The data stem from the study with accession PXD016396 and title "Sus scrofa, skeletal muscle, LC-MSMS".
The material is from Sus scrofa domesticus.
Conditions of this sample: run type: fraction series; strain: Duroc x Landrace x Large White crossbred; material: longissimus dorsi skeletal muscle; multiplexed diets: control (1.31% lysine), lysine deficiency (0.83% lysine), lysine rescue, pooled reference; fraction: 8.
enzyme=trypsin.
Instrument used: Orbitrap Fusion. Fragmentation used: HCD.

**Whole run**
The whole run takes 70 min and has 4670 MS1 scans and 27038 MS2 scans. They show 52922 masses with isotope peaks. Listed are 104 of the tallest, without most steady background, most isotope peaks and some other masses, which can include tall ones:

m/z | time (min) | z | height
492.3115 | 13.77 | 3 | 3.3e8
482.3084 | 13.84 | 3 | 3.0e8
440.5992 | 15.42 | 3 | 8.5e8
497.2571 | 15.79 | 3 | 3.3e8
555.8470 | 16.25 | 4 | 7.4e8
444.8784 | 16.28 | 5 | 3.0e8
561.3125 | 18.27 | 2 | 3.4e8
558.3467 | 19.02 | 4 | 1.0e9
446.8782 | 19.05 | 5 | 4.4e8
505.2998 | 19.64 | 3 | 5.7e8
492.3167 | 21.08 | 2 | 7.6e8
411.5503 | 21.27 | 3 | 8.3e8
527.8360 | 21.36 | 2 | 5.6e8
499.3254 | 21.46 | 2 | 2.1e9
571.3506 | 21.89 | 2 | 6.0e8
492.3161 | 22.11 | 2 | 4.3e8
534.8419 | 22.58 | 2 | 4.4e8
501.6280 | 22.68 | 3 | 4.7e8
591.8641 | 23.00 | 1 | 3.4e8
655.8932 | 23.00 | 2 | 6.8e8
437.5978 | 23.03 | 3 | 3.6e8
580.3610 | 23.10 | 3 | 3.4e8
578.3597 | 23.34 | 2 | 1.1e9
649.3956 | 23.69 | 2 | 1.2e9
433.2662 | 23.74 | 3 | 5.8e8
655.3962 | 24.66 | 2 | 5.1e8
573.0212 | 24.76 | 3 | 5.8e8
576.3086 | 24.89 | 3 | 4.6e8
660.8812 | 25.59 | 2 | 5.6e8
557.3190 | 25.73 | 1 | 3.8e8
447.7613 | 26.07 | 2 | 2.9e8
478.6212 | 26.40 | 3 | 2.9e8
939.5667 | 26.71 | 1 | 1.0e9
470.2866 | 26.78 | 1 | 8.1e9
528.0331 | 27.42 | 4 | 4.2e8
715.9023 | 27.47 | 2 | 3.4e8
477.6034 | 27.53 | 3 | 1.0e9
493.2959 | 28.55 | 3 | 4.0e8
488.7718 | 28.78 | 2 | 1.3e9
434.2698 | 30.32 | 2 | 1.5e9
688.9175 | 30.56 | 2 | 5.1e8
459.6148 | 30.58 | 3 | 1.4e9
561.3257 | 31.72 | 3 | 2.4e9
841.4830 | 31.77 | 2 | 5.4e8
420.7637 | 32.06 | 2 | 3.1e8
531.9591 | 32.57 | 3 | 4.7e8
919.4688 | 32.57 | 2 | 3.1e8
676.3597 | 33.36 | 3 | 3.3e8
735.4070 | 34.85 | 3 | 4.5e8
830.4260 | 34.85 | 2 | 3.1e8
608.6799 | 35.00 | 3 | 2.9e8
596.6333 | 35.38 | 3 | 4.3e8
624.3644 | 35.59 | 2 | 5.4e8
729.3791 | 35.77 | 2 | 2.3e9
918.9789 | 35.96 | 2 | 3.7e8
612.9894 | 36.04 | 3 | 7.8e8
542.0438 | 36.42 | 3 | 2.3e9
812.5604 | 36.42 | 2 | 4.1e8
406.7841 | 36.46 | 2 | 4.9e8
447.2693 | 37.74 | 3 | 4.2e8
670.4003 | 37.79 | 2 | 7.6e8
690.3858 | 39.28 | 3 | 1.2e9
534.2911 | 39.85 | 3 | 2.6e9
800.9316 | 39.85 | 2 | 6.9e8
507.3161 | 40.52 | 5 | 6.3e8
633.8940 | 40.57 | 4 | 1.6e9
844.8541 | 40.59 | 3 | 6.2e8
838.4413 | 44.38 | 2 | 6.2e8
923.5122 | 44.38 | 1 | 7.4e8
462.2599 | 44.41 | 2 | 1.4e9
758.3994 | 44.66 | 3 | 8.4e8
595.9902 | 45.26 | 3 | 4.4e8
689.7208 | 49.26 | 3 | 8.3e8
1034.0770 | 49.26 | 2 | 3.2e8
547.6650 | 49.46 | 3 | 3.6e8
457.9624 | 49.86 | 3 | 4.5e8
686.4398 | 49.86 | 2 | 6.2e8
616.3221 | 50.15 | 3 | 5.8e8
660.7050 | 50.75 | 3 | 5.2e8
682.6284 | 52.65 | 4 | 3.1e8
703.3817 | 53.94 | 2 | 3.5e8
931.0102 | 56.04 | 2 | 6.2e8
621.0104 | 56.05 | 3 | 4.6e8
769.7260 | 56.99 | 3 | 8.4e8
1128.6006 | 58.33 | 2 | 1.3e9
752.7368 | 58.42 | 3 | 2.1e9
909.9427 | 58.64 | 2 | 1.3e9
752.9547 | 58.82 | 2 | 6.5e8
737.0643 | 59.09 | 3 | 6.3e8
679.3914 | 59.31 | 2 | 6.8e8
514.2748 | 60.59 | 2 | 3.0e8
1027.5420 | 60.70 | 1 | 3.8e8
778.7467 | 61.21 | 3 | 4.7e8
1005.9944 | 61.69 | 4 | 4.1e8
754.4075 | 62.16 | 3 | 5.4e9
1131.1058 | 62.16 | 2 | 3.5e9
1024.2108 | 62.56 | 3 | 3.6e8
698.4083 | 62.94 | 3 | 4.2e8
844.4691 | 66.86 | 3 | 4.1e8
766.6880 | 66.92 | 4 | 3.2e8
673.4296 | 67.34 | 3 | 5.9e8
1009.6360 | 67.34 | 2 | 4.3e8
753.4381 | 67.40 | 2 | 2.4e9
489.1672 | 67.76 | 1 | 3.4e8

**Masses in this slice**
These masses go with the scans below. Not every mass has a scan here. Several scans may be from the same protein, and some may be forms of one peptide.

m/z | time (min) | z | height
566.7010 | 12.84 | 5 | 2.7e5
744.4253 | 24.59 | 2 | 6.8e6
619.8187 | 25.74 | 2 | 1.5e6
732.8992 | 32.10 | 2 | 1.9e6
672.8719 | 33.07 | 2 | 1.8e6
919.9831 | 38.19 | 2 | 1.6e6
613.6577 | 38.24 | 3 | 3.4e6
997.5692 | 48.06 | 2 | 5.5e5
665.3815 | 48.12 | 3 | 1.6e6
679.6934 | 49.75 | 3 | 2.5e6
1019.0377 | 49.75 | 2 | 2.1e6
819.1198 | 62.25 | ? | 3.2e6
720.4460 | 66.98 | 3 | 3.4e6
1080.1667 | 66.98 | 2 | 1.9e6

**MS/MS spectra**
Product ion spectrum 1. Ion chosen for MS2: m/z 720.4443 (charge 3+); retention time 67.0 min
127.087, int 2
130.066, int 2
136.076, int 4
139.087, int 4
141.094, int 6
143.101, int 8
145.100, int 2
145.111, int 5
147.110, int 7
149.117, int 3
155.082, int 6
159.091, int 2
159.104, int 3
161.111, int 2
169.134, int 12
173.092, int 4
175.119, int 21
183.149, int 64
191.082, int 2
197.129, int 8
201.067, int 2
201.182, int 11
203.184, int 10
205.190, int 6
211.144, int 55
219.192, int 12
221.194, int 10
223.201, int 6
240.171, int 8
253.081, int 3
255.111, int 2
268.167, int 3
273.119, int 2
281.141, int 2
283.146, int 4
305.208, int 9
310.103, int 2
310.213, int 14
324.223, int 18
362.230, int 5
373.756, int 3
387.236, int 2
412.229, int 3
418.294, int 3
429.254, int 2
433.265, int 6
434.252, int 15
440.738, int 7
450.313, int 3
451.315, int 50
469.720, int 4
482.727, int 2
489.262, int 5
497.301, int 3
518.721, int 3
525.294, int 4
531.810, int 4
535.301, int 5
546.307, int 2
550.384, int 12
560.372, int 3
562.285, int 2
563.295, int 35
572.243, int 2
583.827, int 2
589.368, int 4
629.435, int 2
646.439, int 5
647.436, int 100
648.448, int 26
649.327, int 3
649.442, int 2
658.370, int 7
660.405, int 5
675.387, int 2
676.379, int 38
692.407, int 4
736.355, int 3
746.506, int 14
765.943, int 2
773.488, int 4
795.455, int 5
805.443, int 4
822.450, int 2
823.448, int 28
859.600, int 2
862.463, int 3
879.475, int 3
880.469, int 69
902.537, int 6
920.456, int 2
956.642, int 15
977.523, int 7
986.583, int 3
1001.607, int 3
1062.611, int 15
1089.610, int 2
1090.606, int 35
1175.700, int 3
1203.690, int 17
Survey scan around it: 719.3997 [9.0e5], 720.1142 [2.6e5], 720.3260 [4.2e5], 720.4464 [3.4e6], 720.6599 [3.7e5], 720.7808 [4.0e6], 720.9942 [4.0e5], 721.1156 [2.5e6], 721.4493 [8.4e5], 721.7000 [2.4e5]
Peak identities:
451.315: y1+ +K[iTRAQ8plex]
550.384: y2+ +V
647.436: y3+ +P
324.223: y3++
746.506: y4+ +V
373.756: y4++
956.642: y6+ +PI
434.252: b1+ +[iTRAQ8plex]-E
563.295: b2+ +E
676.379: b3+ +I
823.448: b4+ +F
880.469: b5+ +G
977.523: b6+ +P
1090.606: b7+ +I
1203.690: b8+ +L
658.370: b3-H2O+
805.443: b4-H2O+
862.463: b5-H2O+
535.301: a2+
795.455: a4+
1062.611: a7+
1175.700: a8+
127.087: int. GP-CO
155.082: int. GP
169.134: int. VP-CO
183.149: int. PI-CO
197.129: int. VP
211.144: int. PI
268.167: int. GPI
310.213: int. PIV
What it could be:
* [iTRAQ8plex]-EEIFGPILPIVPVK[iTRAQ8plex], 0.99
From: Aldehyde dehydrogenase family 3 member A2 (A0A8D1AWL6)

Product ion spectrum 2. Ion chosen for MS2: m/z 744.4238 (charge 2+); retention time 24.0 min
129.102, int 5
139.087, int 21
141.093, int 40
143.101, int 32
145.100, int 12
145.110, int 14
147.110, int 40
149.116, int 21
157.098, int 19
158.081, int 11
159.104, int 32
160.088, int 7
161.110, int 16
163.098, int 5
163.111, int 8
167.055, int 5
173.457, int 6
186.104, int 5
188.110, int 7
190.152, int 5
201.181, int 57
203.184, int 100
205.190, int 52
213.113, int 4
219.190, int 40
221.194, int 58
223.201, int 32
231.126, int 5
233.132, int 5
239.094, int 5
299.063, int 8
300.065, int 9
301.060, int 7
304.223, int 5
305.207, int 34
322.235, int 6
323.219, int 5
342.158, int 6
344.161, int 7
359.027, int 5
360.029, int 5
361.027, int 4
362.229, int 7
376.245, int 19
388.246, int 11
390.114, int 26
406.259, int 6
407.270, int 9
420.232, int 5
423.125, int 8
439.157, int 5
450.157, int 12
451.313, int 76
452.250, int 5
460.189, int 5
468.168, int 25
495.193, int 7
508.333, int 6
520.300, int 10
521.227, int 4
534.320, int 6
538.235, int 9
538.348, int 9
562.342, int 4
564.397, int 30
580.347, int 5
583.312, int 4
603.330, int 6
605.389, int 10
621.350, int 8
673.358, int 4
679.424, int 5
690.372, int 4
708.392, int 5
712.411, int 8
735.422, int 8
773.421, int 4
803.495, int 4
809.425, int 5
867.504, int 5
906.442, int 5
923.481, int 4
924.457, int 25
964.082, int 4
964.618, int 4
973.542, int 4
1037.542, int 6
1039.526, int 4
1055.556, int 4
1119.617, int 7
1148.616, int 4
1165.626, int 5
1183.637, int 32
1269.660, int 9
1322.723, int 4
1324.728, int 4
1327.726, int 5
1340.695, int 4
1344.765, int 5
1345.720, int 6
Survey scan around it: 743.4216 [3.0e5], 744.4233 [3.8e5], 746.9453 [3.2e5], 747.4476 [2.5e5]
Peak identities:
451.313: y1+ +K[iTRAQ8plex]
564.397: y2+ +L
679.424: y3+ +D
867.504: y5+ +ST
406.259: b1+ +[iTRAQ8plex]-T
520.300: b2+ +N
621.350: b3+ +T
708.392: b4+ +S
809.425: b5+ +T
924.457: b6+ +D
1037.542: b7+ +L
603.330: b3-H2O+
690.372: b4-H2O+
906.442: b6-H2O+
735.422: parent-H2O++
What it could be:
* [iTRAQ8plex]-TNTSTDLK[iTRAQ8plex], 0.99
From: Xin actin binding repeat containing 2 (XIRP2, A0A8D0TZ24)

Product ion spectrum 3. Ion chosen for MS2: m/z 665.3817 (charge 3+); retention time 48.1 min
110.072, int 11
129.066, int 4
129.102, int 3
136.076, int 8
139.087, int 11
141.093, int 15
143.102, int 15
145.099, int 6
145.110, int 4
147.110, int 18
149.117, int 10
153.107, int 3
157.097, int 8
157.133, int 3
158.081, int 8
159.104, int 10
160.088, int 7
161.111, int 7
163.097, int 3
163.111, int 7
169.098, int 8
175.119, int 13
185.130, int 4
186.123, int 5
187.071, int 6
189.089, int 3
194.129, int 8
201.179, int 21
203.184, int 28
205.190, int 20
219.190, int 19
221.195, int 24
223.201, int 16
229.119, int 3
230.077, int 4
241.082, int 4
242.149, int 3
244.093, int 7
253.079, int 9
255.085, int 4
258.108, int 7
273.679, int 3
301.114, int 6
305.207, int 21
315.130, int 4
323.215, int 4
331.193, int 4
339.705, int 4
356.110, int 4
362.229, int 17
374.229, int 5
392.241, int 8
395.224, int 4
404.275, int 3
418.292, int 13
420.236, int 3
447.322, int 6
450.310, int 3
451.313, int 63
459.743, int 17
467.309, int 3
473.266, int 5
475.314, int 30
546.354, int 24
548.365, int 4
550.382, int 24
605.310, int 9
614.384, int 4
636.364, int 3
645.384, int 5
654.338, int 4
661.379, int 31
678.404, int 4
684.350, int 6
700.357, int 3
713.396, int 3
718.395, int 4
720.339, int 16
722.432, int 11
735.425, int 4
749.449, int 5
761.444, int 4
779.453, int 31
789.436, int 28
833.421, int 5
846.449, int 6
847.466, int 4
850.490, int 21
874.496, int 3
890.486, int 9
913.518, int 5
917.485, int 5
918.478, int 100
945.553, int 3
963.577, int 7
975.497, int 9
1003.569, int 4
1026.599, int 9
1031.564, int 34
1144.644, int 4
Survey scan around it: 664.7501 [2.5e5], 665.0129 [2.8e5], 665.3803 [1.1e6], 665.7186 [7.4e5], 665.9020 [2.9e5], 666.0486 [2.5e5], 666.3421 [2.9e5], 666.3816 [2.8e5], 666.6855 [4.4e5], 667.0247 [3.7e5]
Peak identities:
451.313: y1+ +K[iTRAQ8plex]
550.382: y2+ +V
722.432: y4+ +GD
779.453: y5+ +G
850.490: y6+ +A
963.577: y7+ +I
362.229: b1+ +[iTRAQ8plex]-G
475.314: b2+ +I
546.354: b3+ +A
661.379: b4+ +D
789.436: b5+ +Q
918.478: b6+ +E
1031.564: b7+ +I
1144.644: b8+ +I
761.444: y5-H2O+
945.553: y7-H2O+
447.322: a2+
890.486: a6+
1003.569: a7+
129.066: int. AG
187.071: int. AD
230.077: int. GGD
242.149: int. IAG
244.093: int. DQ
258.108: int. QE
301.114: int. AGGD
315.130: int. ADQ
What it could be:
* [iTRAQ8plex]-GIADQEIIAGGDVK[iTRAQ8plex], 0.99
From: Xin actin binding repeat containing 2 (XIRP2, A0A8D0TZ24)

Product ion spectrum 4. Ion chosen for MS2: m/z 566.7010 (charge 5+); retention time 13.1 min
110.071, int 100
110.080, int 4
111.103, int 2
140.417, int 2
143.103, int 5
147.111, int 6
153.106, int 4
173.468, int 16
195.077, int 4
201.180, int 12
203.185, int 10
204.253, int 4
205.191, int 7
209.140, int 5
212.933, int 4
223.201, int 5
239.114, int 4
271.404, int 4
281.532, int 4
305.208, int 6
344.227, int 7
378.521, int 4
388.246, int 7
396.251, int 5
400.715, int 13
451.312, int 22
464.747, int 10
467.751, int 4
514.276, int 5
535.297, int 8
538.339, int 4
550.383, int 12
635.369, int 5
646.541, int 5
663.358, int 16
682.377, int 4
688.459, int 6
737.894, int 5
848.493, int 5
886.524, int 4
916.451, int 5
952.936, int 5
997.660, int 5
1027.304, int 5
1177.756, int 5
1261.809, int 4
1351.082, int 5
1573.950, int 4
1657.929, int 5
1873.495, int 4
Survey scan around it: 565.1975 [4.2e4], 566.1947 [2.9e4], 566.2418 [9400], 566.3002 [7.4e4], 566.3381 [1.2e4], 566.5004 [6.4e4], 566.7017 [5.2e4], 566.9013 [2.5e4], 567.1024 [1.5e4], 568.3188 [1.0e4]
Peak identities:
451.312: y1+ +K[iTRAQ8plex]
550.383: y2+ +V
344.227: y3++ +H
682.377: y9++
535.297: b2+ +[iTRAQ8plex]-TE
663.358: b3+ +Q
400.715: b4++ +H
464.747: b5++ +Q
514.276: b6++ +V
737.894: y10-NH3++
635.369: a3+
239.114: int. TH
110.071: H immonium
What it could be:
* [iTRAQ8plex]-TEQHQVATHQEATTHHHVK[iTRAQ8plex] picked at isotope +2, 0.98
From: Xin actin binding repeat containing 2 (XIRP2, A0A8D0TZ24)

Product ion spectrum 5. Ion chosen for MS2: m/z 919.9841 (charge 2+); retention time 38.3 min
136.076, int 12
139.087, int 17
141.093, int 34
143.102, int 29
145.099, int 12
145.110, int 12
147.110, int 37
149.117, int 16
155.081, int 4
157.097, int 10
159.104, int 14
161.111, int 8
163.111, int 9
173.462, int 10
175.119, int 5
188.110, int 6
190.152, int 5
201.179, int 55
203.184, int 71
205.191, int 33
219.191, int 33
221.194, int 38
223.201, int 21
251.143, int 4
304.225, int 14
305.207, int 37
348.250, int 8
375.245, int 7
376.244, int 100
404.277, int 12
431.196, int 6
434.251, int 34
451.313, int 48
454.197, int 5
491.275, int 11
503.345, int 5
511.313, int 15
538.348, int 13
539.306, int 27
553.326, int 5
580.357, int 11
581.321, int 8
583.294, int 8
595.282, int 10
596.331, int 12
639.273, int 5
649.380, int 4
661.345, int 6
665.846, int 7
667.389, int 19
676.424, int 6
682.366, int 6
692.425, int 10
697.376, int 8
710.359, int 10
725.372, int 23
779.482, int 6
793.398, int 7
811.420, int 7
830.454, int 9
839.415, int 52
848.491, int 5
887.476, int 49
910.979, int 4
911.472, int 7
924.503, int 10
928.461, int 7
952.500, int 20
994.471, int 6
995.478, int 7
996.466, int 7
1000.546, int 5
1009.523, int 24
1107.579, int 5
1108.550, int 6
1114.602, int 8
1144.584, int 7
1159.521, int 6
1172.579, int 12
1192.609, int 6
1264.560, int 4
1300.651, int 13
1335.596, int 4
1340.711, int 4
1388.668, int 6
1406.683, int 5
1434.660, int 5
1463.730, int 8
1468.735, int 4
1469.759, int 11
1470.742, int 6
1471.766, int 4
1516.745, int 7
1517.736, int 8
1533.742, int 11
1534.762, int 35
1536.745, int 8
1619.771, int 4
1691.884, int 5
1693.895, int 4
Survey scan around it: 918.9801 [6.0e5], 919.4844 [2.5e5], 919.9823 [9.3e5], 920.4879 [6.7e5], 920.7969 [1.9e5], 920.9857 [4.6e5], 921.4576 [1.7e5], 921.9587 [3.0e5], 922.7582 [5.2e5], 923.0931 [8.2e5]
Peak identities:
451.313: y1+ +K[iTRAQ8plex]
580.357: y2+ +E
667.389: y3+ +S
830.454: y4+ +Y
887.476: y5+ +G
1000.546: y6+ +I
1114.602: y7+ +N
1300.651: y9+ +GE
1463.730: y10+ +Y
376.244: b1+ +[iTRAQ8plex]-A
539.306: b2+ +Y
596.331: b3+ +G
725.372: b4+ +E
839.415: b5+ +N
952.500: b6+ +I
1009.523: b7+ +G
1172.579: b8+ +Y
1388.668: b10+ +SE
649.380: y3-H2O+
348.250: a1+
511.313: a2+
697.376: a4+
811.420: a5+
924.503: a6+
1144.584: a8+
910.979: parent-H2O++
911.472: parent-NH3++
136.076: Y immonium
What it could be:
* [iTRAQ8plex]-AYGENIGYSEK[iTRAQ8plex], 0.99
From: Sodium/potassium-transporting ATPase subunit beta-1 (ATP1B1, P05027)

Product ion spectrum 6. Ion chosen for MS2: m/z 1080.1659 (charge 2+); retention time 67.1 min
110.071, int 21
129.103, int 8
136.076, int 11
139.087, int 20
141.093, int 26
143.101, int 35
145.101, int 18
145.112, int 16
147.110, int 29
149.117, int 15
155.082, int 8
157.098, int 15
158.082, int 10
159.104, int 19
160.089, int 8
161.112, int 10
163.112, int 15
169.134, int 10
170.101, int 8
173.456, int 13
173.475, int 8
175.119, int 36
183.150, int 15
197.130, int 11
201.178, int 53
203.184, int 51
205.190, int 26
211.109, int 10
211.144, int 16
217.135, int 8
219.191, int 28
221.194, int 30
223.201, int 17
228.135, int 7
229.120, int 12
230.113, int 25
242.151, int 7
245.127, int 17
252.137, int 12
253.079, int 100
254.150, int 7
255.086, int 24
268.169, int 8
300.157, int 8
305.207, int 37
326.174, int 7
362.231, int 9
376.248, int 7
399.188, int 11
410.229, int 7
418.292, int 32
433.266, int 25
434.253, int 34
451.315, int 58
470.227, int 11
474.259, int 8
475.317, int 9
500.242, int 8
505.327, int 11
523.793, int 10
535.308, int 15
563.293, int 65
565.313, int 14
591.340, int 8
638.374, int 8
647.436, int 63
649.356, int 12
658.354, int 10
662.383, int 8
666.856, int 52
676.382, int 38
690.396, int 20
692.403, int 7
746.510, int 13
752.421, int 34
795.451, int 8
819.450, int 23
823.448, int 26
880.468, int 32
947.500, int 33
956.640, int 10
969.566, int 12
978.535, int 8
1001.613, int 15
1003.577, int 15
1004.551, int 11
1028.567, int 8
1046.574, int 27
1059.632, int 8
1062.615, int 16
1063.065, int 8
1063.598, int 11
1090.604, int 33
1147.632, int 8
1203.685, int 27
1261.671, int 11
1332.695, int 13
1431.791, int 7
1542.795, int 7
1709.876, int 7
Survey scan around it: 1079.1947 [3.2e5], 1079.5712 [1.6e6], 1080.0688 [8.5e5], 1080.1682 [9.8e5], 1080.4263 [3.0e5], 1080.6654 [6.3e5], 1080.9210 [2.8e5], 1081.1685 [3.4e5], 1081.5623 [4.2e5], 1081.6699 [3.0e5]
Same neutral mass as scan 1, at another charge and at about the same time. Recurring here: that scan's b4+, b5+, b7+, b8+, y1+, y3+, y4+ and y6+.
Peak identities:
451.315: y1+ +K[iTRAQ8plex]
647.436: y3+ +PV
746.510: y4+ +V
956.640: y6+ +PI
434.253: b1+ +[iTRAQ8plex]-E
563.293: b2+ +E
676.382: b3+ +I
823.448: b4+ +F
880.468: b5+ +G
1090.604: b7+ +PI
1203.685: b8+ +L
795.451: a4+
1062.615: a7+
What it could be:
* [iTRAQ8plex]-EEIFGPILPIVPVK[iTRAQ8plex], 0.99
From: Aldehyde dehydrogenase family 3 member A2 (A0A8D1AWL6)

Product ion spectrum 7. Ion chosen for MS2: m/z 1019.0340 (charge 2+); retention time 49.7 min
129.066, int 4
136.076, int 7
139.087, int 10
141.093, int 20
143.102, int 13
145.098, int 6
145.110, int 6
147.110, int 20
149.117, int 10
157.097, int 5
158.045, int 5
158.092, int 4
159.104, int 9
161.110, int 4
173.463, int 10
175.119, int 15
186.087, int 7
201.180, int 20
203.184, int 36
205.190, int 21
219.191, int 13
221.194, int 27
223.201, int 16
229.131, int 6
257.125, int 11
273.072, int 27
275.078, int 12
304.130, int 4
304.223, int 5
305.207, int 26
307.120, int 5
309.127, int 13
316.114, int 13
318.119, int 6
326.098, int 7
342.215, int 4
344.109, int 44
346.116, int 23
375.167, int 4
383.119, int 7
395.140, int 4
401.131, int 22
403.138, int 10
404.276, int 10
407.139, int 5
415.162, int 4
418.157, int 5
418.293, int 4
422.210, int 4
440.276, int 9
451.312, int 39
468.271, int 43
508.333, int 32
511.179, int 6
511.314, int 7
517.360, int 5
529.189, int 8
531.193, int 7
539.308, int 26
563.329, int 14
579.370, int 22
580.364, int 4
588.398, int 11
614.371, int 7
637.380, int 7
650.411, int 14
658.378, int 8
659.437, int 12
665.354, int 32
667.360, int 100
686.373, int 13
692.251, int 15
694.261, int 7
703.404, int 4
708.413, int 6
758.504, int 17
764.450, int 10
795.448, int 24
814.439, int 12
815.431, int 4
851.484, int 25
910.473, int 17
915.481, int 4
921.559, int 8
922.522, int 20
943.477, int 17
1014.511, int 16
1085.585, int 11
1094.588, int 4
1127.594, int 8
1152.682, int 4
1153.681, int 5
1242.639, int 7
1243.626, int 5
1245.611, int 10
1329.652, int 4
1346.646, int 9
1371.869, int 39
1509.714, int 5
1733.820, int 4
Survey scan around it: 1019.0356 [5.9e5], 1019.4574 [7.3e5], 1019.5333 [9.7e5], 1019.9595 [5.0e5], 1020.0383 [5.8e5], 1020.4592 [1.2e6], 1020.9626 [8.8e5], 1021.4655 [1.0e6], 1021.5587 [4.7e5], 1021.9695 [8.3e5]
Peak identities:
451.312: y1+ +K[iTRAQ8plex]
580.364: y2+ +E
637.380: y3+ +G
708.413: y4+ +A
795.448: y5+ +S
910.473: y6+ +N[Deamidated]
1094.588: y8+ +AL
468.271: b1+ +[iTRAQ8plex]-Y
539.308: b2+ +A
686.373: b3+ +F
814.439: b4+ +Q
943.477: b5+ +E
1014.511: b6+ +A
1127.594: b7+ +L
1242.639: b8+ +N[Deamidated]
1329.652: b9+ +S
563.329: y2-NH3+
440.276: a1+
511.314: a2+
658.378: a3+
915.481: a5+
136.076: Y immonium
What it could be:
* [iTRAQ8plex]-YAFQEALN[Deamidated]SAGEK[iTRAQ8plex], 0.99
From: Thioredoxin (TXN, P82460)

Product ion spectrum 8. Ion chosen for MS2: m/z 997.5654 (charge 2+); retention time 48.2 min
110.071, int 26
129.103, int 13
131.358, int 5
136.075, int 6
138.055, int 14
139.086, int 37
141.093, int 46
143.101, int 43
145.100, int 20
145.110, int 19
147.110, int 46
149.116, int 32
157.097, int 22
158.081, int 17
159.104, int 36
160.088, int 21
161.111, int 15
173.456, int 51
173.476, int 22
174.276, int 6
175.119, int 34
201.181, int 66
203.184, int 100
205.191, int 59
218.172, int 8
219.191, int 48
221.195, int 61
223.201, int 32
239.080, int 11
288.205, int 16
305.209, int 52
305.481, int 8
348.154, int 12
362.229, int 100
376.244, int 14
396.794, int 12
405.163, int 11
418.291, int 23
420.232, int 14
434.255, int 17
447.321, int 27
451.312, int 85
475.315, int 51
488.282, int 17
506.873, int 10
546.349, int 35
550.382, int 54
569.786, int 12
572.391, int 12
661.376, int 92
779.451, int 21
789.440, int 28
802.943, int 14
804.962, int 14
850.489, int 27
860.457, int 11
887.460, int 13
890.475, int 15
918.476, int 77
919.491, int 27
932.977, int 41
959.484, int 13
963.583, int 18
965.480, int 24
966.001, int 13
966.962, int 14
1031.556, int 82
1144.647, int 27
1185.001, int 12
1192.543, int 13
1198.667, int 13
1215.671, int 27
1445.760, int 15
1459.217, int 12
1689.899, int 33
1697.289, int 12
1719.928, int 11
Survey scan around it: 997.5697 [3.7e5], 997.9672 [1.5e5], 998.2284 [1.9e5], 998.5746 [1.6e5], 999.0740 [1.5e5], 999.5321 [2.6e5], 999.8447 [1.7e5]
Same neutral mass as scan 3, at another charge and at about the same time. The peaks in common include scan 3's b6+, b7+, b8+, y1+, y2+, y5+, y6+ and y7+.
Peak identities:
451.312: y1+ +K[iTRAQ8plex]
550.382: y2+ +V
779.451: y5+ +GGD
850.489: y6+ +A
963.583: y7+ +I
362.229: b1+ +[iTRAQ8plex]-G
475.315: b2+ +I
546.349: b3+ +A
661.376: b4+ +D
789.440: b5+ +Q
918.476: b6+ +E
1031.556: b7+ +I
1144.647: b8+ +I
1215.671: b9+ +A
1198.667: b9-NH3+
447.321: a2+
890.475: a6+
305.209: intact tag
What it could be:
* [iTRAQ8plex]-GIADQEIIAGGDVK[iTRAQ8plex], 0.99
From: Xin actin binding repeat containing 2 (XIRP2, A0A8D0TZ24)

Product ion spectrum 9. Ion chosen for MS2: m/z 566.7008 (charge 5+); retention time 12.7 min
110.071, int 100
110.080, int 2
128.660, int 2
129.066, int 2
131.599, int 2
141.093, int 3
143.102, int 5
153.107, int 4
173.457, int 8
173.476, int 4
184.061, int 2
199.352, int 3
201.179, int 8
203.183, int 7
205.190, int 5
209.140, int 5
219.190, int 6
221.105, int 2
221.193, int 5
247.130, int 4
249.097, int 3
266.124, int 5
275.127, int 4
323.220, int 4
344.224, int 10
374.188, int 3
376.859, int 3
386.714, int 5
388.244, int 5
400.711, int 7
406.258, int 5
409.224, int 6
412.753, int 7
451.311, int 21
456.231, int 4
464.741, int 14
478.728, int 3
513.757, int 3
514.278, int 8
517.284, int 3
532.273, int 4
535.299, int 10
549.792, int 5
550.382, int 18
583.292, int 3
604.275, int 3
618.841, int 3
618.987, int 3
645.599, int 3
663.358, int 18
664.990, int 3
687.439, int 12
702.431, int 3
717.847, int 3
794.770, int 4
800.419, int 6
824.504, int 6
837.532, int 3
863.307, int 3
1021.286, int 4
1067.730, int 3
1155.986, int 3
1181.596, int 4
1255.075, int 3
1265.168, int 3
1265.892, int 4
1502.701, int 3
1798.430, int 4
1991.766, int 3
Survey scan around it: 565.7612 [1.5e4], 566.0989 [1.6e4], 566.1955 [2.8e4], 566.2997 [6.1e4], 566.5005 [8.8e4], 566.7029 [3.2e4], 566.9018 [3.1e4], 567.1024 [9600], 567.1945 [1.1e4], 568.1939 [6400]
Peak identities:
451.311: y1+ +K[iTRAQ8plex]
550.382: y2+ +V
687.439: y3+ +H
344.224: y3++
824.504: y4+ +H
412.753: y4++
406.258: b1+ +[iTRAQ8plex]-T
535.299: b2+ +E
663.358: b3+ +Q
800.419: b4+ +H
400.711: b4++
464.741: b5++ +Q
514.278: b6++ +V
549.792: b7++ +A
517.284: b2-H2O+
456.231: b5-NH3++
266.124: int. QH
374.188: int. HHV
110.071: H immonium
What it could be:
* [iTRAQ8plex]-TEQHQVATHQEATTHHHVK[iTRAQ8plex] picked at isotope +2, 0.98
From: Xin actin binding repeat containing 2 (XIRP2, A0A8D0TZ24)

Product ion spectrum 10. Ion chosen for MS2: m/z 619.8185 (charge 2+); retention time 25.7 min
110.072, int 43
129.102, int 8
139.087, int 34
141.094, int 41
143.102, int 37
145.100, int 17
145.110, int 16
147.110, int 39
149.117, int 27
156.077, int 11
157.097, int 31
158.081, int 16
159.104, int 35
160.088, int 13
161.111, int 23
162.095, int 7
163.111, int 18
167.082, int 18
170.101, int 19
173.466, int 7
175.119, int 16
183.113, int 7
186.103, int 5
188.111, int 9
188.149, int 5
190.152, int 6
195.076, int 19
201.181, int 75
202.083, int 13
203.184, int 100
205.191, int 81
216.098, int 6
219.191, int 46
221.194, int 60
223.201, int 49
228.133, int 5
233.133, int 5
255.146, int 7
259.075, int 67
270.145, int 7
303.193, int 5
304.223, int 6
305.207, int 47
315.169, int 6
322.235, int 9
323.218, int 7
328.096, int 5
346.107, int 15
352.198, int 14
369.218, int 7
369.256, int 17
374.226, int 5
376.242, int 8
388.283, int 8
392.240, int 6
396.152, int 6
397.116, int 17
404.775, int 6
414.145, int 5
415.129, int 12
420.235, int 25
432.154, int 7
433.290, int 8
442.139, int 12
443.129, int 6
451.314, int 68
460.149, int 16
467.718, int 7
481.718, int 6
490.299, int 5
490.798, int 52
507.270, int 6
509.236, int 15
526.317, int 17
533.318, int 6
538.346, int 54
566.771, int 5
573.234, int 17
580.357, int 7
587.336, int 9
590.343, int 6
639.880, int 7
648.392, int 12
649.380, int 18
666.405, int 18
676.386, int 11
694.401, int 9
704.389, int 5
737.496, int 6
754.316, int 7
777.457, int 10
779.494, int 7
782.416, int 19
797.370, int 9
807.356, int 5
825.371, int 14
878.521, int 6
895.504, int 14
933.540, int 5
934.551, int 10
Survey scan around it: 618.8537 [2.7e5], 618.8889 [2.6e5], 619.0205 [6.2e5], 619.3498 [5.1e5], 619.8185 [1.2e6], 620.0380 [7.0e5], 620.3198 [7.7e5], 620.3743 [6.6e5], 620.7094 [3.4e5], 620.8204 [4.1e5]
Peak identities: no ion series assigned
What it could be: none found

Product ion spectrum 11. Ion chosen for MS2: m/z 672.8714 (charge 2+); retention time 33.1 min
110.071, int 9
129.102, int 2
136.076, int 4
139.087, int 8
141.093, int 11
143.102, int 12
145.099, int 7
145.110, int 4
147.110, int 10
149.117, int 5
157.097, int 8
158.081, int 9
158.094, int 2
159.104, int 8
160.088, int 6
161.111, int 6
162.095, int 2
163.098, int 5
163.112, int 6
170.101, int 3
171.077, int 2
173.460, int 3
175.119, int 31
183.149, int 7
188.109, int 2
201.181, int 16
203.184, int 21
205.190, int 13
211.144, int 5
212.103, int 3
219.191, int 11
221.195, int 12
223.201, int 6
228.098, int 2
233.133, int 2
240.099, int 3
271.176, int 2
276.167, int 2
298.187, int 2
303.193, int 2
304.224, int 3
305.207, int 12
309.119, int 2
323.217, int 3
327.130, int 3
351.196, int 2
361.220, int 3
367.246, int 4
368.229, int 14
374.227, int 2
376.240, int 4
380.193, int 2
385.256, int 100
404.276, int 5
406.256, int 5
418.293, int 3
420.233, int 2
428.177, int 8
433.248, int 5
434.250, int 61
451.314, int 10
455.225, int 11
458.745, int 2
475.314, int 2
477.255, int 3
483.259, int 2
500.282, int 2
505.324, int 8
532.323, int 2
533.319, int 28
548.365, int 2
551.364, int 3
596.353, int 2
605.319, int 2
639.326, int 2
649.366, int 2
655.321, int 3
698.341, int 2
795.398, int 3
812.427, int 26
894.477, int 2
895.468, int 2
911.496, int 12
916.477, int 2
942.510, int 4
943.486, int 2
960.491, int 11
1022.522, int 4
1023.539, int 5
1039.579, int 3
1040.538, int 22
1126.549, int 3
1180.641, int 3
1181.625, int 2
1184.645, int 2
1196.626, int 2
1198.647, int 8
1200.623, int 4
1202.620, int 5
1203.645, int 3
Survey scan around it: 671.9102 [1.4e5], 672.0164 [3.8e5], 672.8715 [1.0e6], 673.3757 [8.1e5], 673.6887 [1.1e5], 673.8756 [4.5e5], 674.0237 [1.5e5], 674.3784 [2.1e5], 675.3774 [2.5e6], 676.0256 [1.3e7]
Peak identities:
175.119: y1+ +R
385.256: y3+ +PI
500.282: y4+ +D
812.427: y7+ +PNT
911.496: y8+ +V
533.319: b2+ +[iTRAQ8plex]-EV
960.491: b6+
158.094: y1-NH3+
271.176: y2-NH3+
367.246: y3-H2O+
368.229: y3-NH3+
483.259: y4-NH3+
698.341: y6-NH3+
795.398: y7-NH3+
894.477: y8-NH3+
406.256: a1+
505.324: a2+
183.149: int. PI-CO
211.144: int. PI
212.103: int. PN
428.177: int. PNTD
What it could be:
* [iTRAQ8plex]-EVPNTDPIR, 0.75
From: Xin actin binding repeat containing 2 (XIRP2, A0A8D0TZ24), if the peptide is right

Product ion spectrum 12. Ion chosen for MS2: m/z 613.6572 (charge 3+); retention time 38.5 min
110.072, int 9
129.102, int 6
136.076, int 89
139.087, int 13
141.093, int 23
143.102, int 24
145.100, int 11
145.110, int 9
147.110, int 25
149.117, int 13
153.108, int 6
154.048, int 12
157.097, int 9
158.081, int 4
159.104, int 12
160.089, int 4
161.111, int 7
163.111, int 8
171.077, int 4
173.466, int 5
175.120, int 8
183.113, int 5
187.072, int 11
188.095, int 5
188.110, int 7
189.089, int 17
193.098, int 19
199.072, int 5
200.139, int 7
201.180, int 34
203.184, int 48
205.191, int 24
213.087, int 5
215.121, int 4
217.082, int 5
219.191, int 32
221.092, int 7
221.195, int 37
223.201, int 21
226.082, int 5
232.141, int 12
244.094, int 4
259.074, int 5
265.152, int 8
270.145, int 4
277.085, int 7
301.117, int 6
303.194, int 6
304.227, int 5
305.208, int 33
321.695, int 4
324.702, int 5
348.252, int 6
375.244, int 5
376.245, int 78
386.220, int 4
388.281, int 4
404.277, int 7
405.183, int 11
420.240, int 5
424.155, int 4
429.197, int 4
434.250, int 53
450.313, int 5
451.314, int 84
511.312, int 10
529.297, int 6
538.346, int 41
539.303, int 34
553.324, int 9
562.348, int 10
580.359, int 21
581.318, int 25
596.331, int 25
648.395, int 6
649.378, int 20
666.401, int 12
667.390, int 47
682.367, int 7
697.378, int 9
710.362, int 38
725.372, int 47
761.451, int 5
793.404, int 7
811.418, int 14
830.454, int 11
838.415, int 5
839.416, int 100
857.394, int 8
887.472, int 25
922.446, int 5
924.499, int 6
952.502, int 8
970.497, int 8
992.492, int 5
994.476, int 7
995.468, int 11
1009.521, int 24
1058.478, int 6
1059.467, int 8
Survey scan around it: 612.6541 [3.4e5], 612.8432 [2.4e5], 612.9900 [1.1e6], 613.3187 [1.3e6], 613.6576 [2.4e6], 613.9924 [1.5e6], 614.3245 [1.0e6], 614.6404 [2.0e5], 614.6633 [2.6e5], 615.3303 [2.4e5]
The same neutral mass as scan 5, at another charge and at about the same time. Shared peaks include that scan's b5+, b6+, b7+, y1+, y2+, y3+, y4+ and y5+.
Peak identities:
451.314: y1+ +K[iTRAQ8plex]
580.359: y2+ +E
667.390: y3+ +S
830.454: y4+ +Y
887.472: y5+ +G
376.245: b1+ +[iTRAQ8plex]-A
539.303: b2+ +Y
596.331: b3+ +G
725.372: b4+ +E
839.416: b5+ +N
952.502: b6+ +I
1009.521: b7+ +G
562.348: y2-H2O+
649.378: y3-H2O+
992.492: b7-NH3+
348.252: a1+
511.312: a2+
697.378: a4+
811.418: a5+
924.499: a6+
187.072: int. GE
193.098: int. YG-CO
199.072: int. SE-H2O
217.082: int. SE
221.092: int. YG
226.082: int. EN-H2O
244.094: int. EN
136.076: Y immonium
What it could be:
* [iTRAQ8plex]-AYGENIGYSEK[iTRAQ8plex], 0.99
From: Sodium/potassium-transporting ATPase subunit beta-1 (ATP1B1, P05027)

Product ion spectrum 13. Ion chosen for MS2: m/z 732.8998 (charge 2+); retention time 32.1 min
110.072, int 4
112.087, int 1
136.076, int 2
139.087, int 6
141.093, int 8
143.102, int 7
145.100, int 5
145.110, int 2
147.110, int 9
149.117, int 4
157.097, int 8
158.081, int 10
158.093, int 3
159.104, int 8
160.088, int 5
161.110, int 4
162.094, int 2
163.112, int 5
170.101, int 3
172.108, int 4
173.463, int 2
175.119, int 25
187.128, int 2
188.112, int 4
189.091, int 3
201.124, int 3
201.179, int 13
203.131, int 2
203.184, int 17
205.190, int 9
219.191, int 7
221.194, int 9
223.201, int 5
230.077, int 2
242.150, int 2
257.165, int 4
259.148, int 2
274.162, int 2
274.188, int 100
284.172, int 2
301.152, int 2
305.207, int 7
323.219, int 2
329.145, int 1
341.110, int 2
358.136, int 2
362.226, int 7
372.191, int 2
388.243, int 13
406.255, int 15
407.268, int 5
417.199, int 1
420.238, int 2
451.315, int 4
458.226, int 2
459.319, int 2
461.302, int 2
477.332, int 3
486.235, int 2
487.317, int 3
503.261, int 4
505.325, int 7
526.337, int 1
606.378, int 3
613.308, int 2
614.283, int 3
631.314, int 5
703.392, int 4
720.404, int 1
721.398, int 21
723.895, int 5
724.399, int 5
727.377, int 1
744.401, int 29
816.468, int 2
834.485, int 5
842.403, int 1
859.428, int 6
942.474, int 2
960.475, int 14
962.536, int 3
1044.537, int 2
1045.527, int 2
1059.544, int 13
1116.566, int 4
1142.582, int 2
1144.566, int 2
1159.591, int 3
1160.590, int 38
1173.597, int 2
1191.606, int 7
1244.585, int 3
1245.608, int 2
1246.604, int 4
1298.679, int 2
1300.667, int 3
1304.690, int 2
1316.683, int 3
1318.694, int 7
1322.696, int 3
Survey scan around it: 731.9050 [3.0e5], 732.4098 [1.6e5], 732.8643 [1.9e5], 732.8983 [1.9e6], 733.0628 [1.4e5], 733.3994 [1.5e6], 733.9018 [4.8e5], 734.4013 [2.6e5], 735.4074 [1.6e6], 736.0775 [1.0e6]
Peak identities:
175.119: y1+ +R
274.188: y2+ +V
503.261: y5+ +GGD
631.314: y6+ +Q
744.401: y7+ +I
859.428: y8+ +D
960.475: y9+ +T
1059.544: y10+ +V
406.255: b1+ +[iTRAQ8plex]-T
505.325: b2+ +V
606.378: b3+ +T
721.398: b4+ +D
834.485: b5+ +I
962.536: b6+ +Q
1191.606: b9+ +GGD
158.093: y1-NH3+
257.165: y2-NH3+
372.191: y3-NH3+
486.235: y5-NH3+
613.308: y6-H2O+
614.283: y6-NH3+
727.377: y7-NH3+
842.403: y8-NH3+
942.474: y9-H2O+
487.317: b2-H2O+
703.392: b4-H2O+
816.468: b5-H2O+
1173.597: b9-H2O+
477.332: a2+
723.895: parent-H2O++
724.399: parent-NH3++
201.124: int. VT
230.077: int. GGD
242.150: int. IQ
329.145: int. GGDV
358.136: int. QGGD
458.226: int. TDIQ
112.087: R-NH3 immonium
What it could be:
* [iTRAQ8plex]-TVTDIQGGDVR, 0.99
From: Xin actin binding repeat containing 2 (XIRP2, A0A8D0TZ24)

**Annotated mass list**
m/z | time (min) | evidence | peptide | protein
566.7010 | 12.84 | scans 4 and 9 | [iTRAQ8plex]-TEQHQVATHQEATTHHHVK[iTRAQ8plex] picked at isotope +2 | XIRP2
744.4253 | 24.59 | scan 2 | [iTRAQ8plex]-TNTSTDLK[iTRAQ8plex] | XIRP2
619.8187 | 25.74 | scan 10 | unknown | -
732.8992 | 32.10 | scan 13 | [iTRAQ8plex]-TVTDIQGGDVR | XIRP2
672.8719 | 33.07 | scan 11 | [iTRAQ8plex]-EVPNTDPIR (uncertain) | XIRP2, if the peptide is right
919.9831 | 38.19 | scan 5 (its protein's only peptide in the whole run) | [iTRAQ8plex]-AYGENIGYSEK[iTRAQ8plex] | ATP1B1 (rests on one peptide)
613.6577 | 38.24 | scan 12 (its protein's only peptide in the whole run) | [iTRAQ8plex]-AYGENIGYSEK[iTRAQ8plex] | ATP1B1 (rests on one peptide)
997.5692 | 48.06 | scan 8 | [iTRAQ8plex]-GIADQEIIAGGDVK[iTRAQ8plex] | XIRP2
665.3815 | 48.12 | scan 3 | [iTRAQ8plex]-GIADQEIIAGGDVK[iTRAQ8plex] | XIRP2
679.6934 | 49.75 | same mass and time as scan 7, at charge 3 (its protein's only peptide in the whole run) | [iTRAQ8plex]-YAFQEALN[Deamidated]SAGEK[iTRAQ8plex] | TXN (rests on one peptide)
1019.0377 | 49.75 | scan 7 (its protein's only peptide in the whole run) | [iTRAQ8plex]-YAFQEALN[Deamidated]SAGEK[iTRAQ8plex] | TXN (rests on one peptide)
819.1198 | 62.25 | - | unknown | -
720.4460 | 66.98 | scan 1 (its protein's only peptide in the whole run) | [iTRAQ8plex]-EEIFGPILPIVPVK[iTRAQ8plex] | Aldehyde dehydrogenase family 3 member A2 (A0A8D1AWL6) (rests on one peptide)
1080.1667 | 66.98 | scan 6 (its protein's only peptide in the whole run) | [iTRAQ8plex]-EEIFGPILPIVPVK[iTRAQ8plex] | Aldehyde dehydrogenase family 3 member A2 (A0A8D1AWL6) (rests on one peptide)

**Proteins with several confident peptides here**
- Scans 2, 3, 4, 8, 9 and 13: 4 peptides of Xin actin binding repeat containing 2 (XIRP2, A0A8D0TZ24). These scans cover residues 600-613, 1262-1272, 2257-2264 and 3072-3090 of its 3538 residues. Scan 11 may belong here too.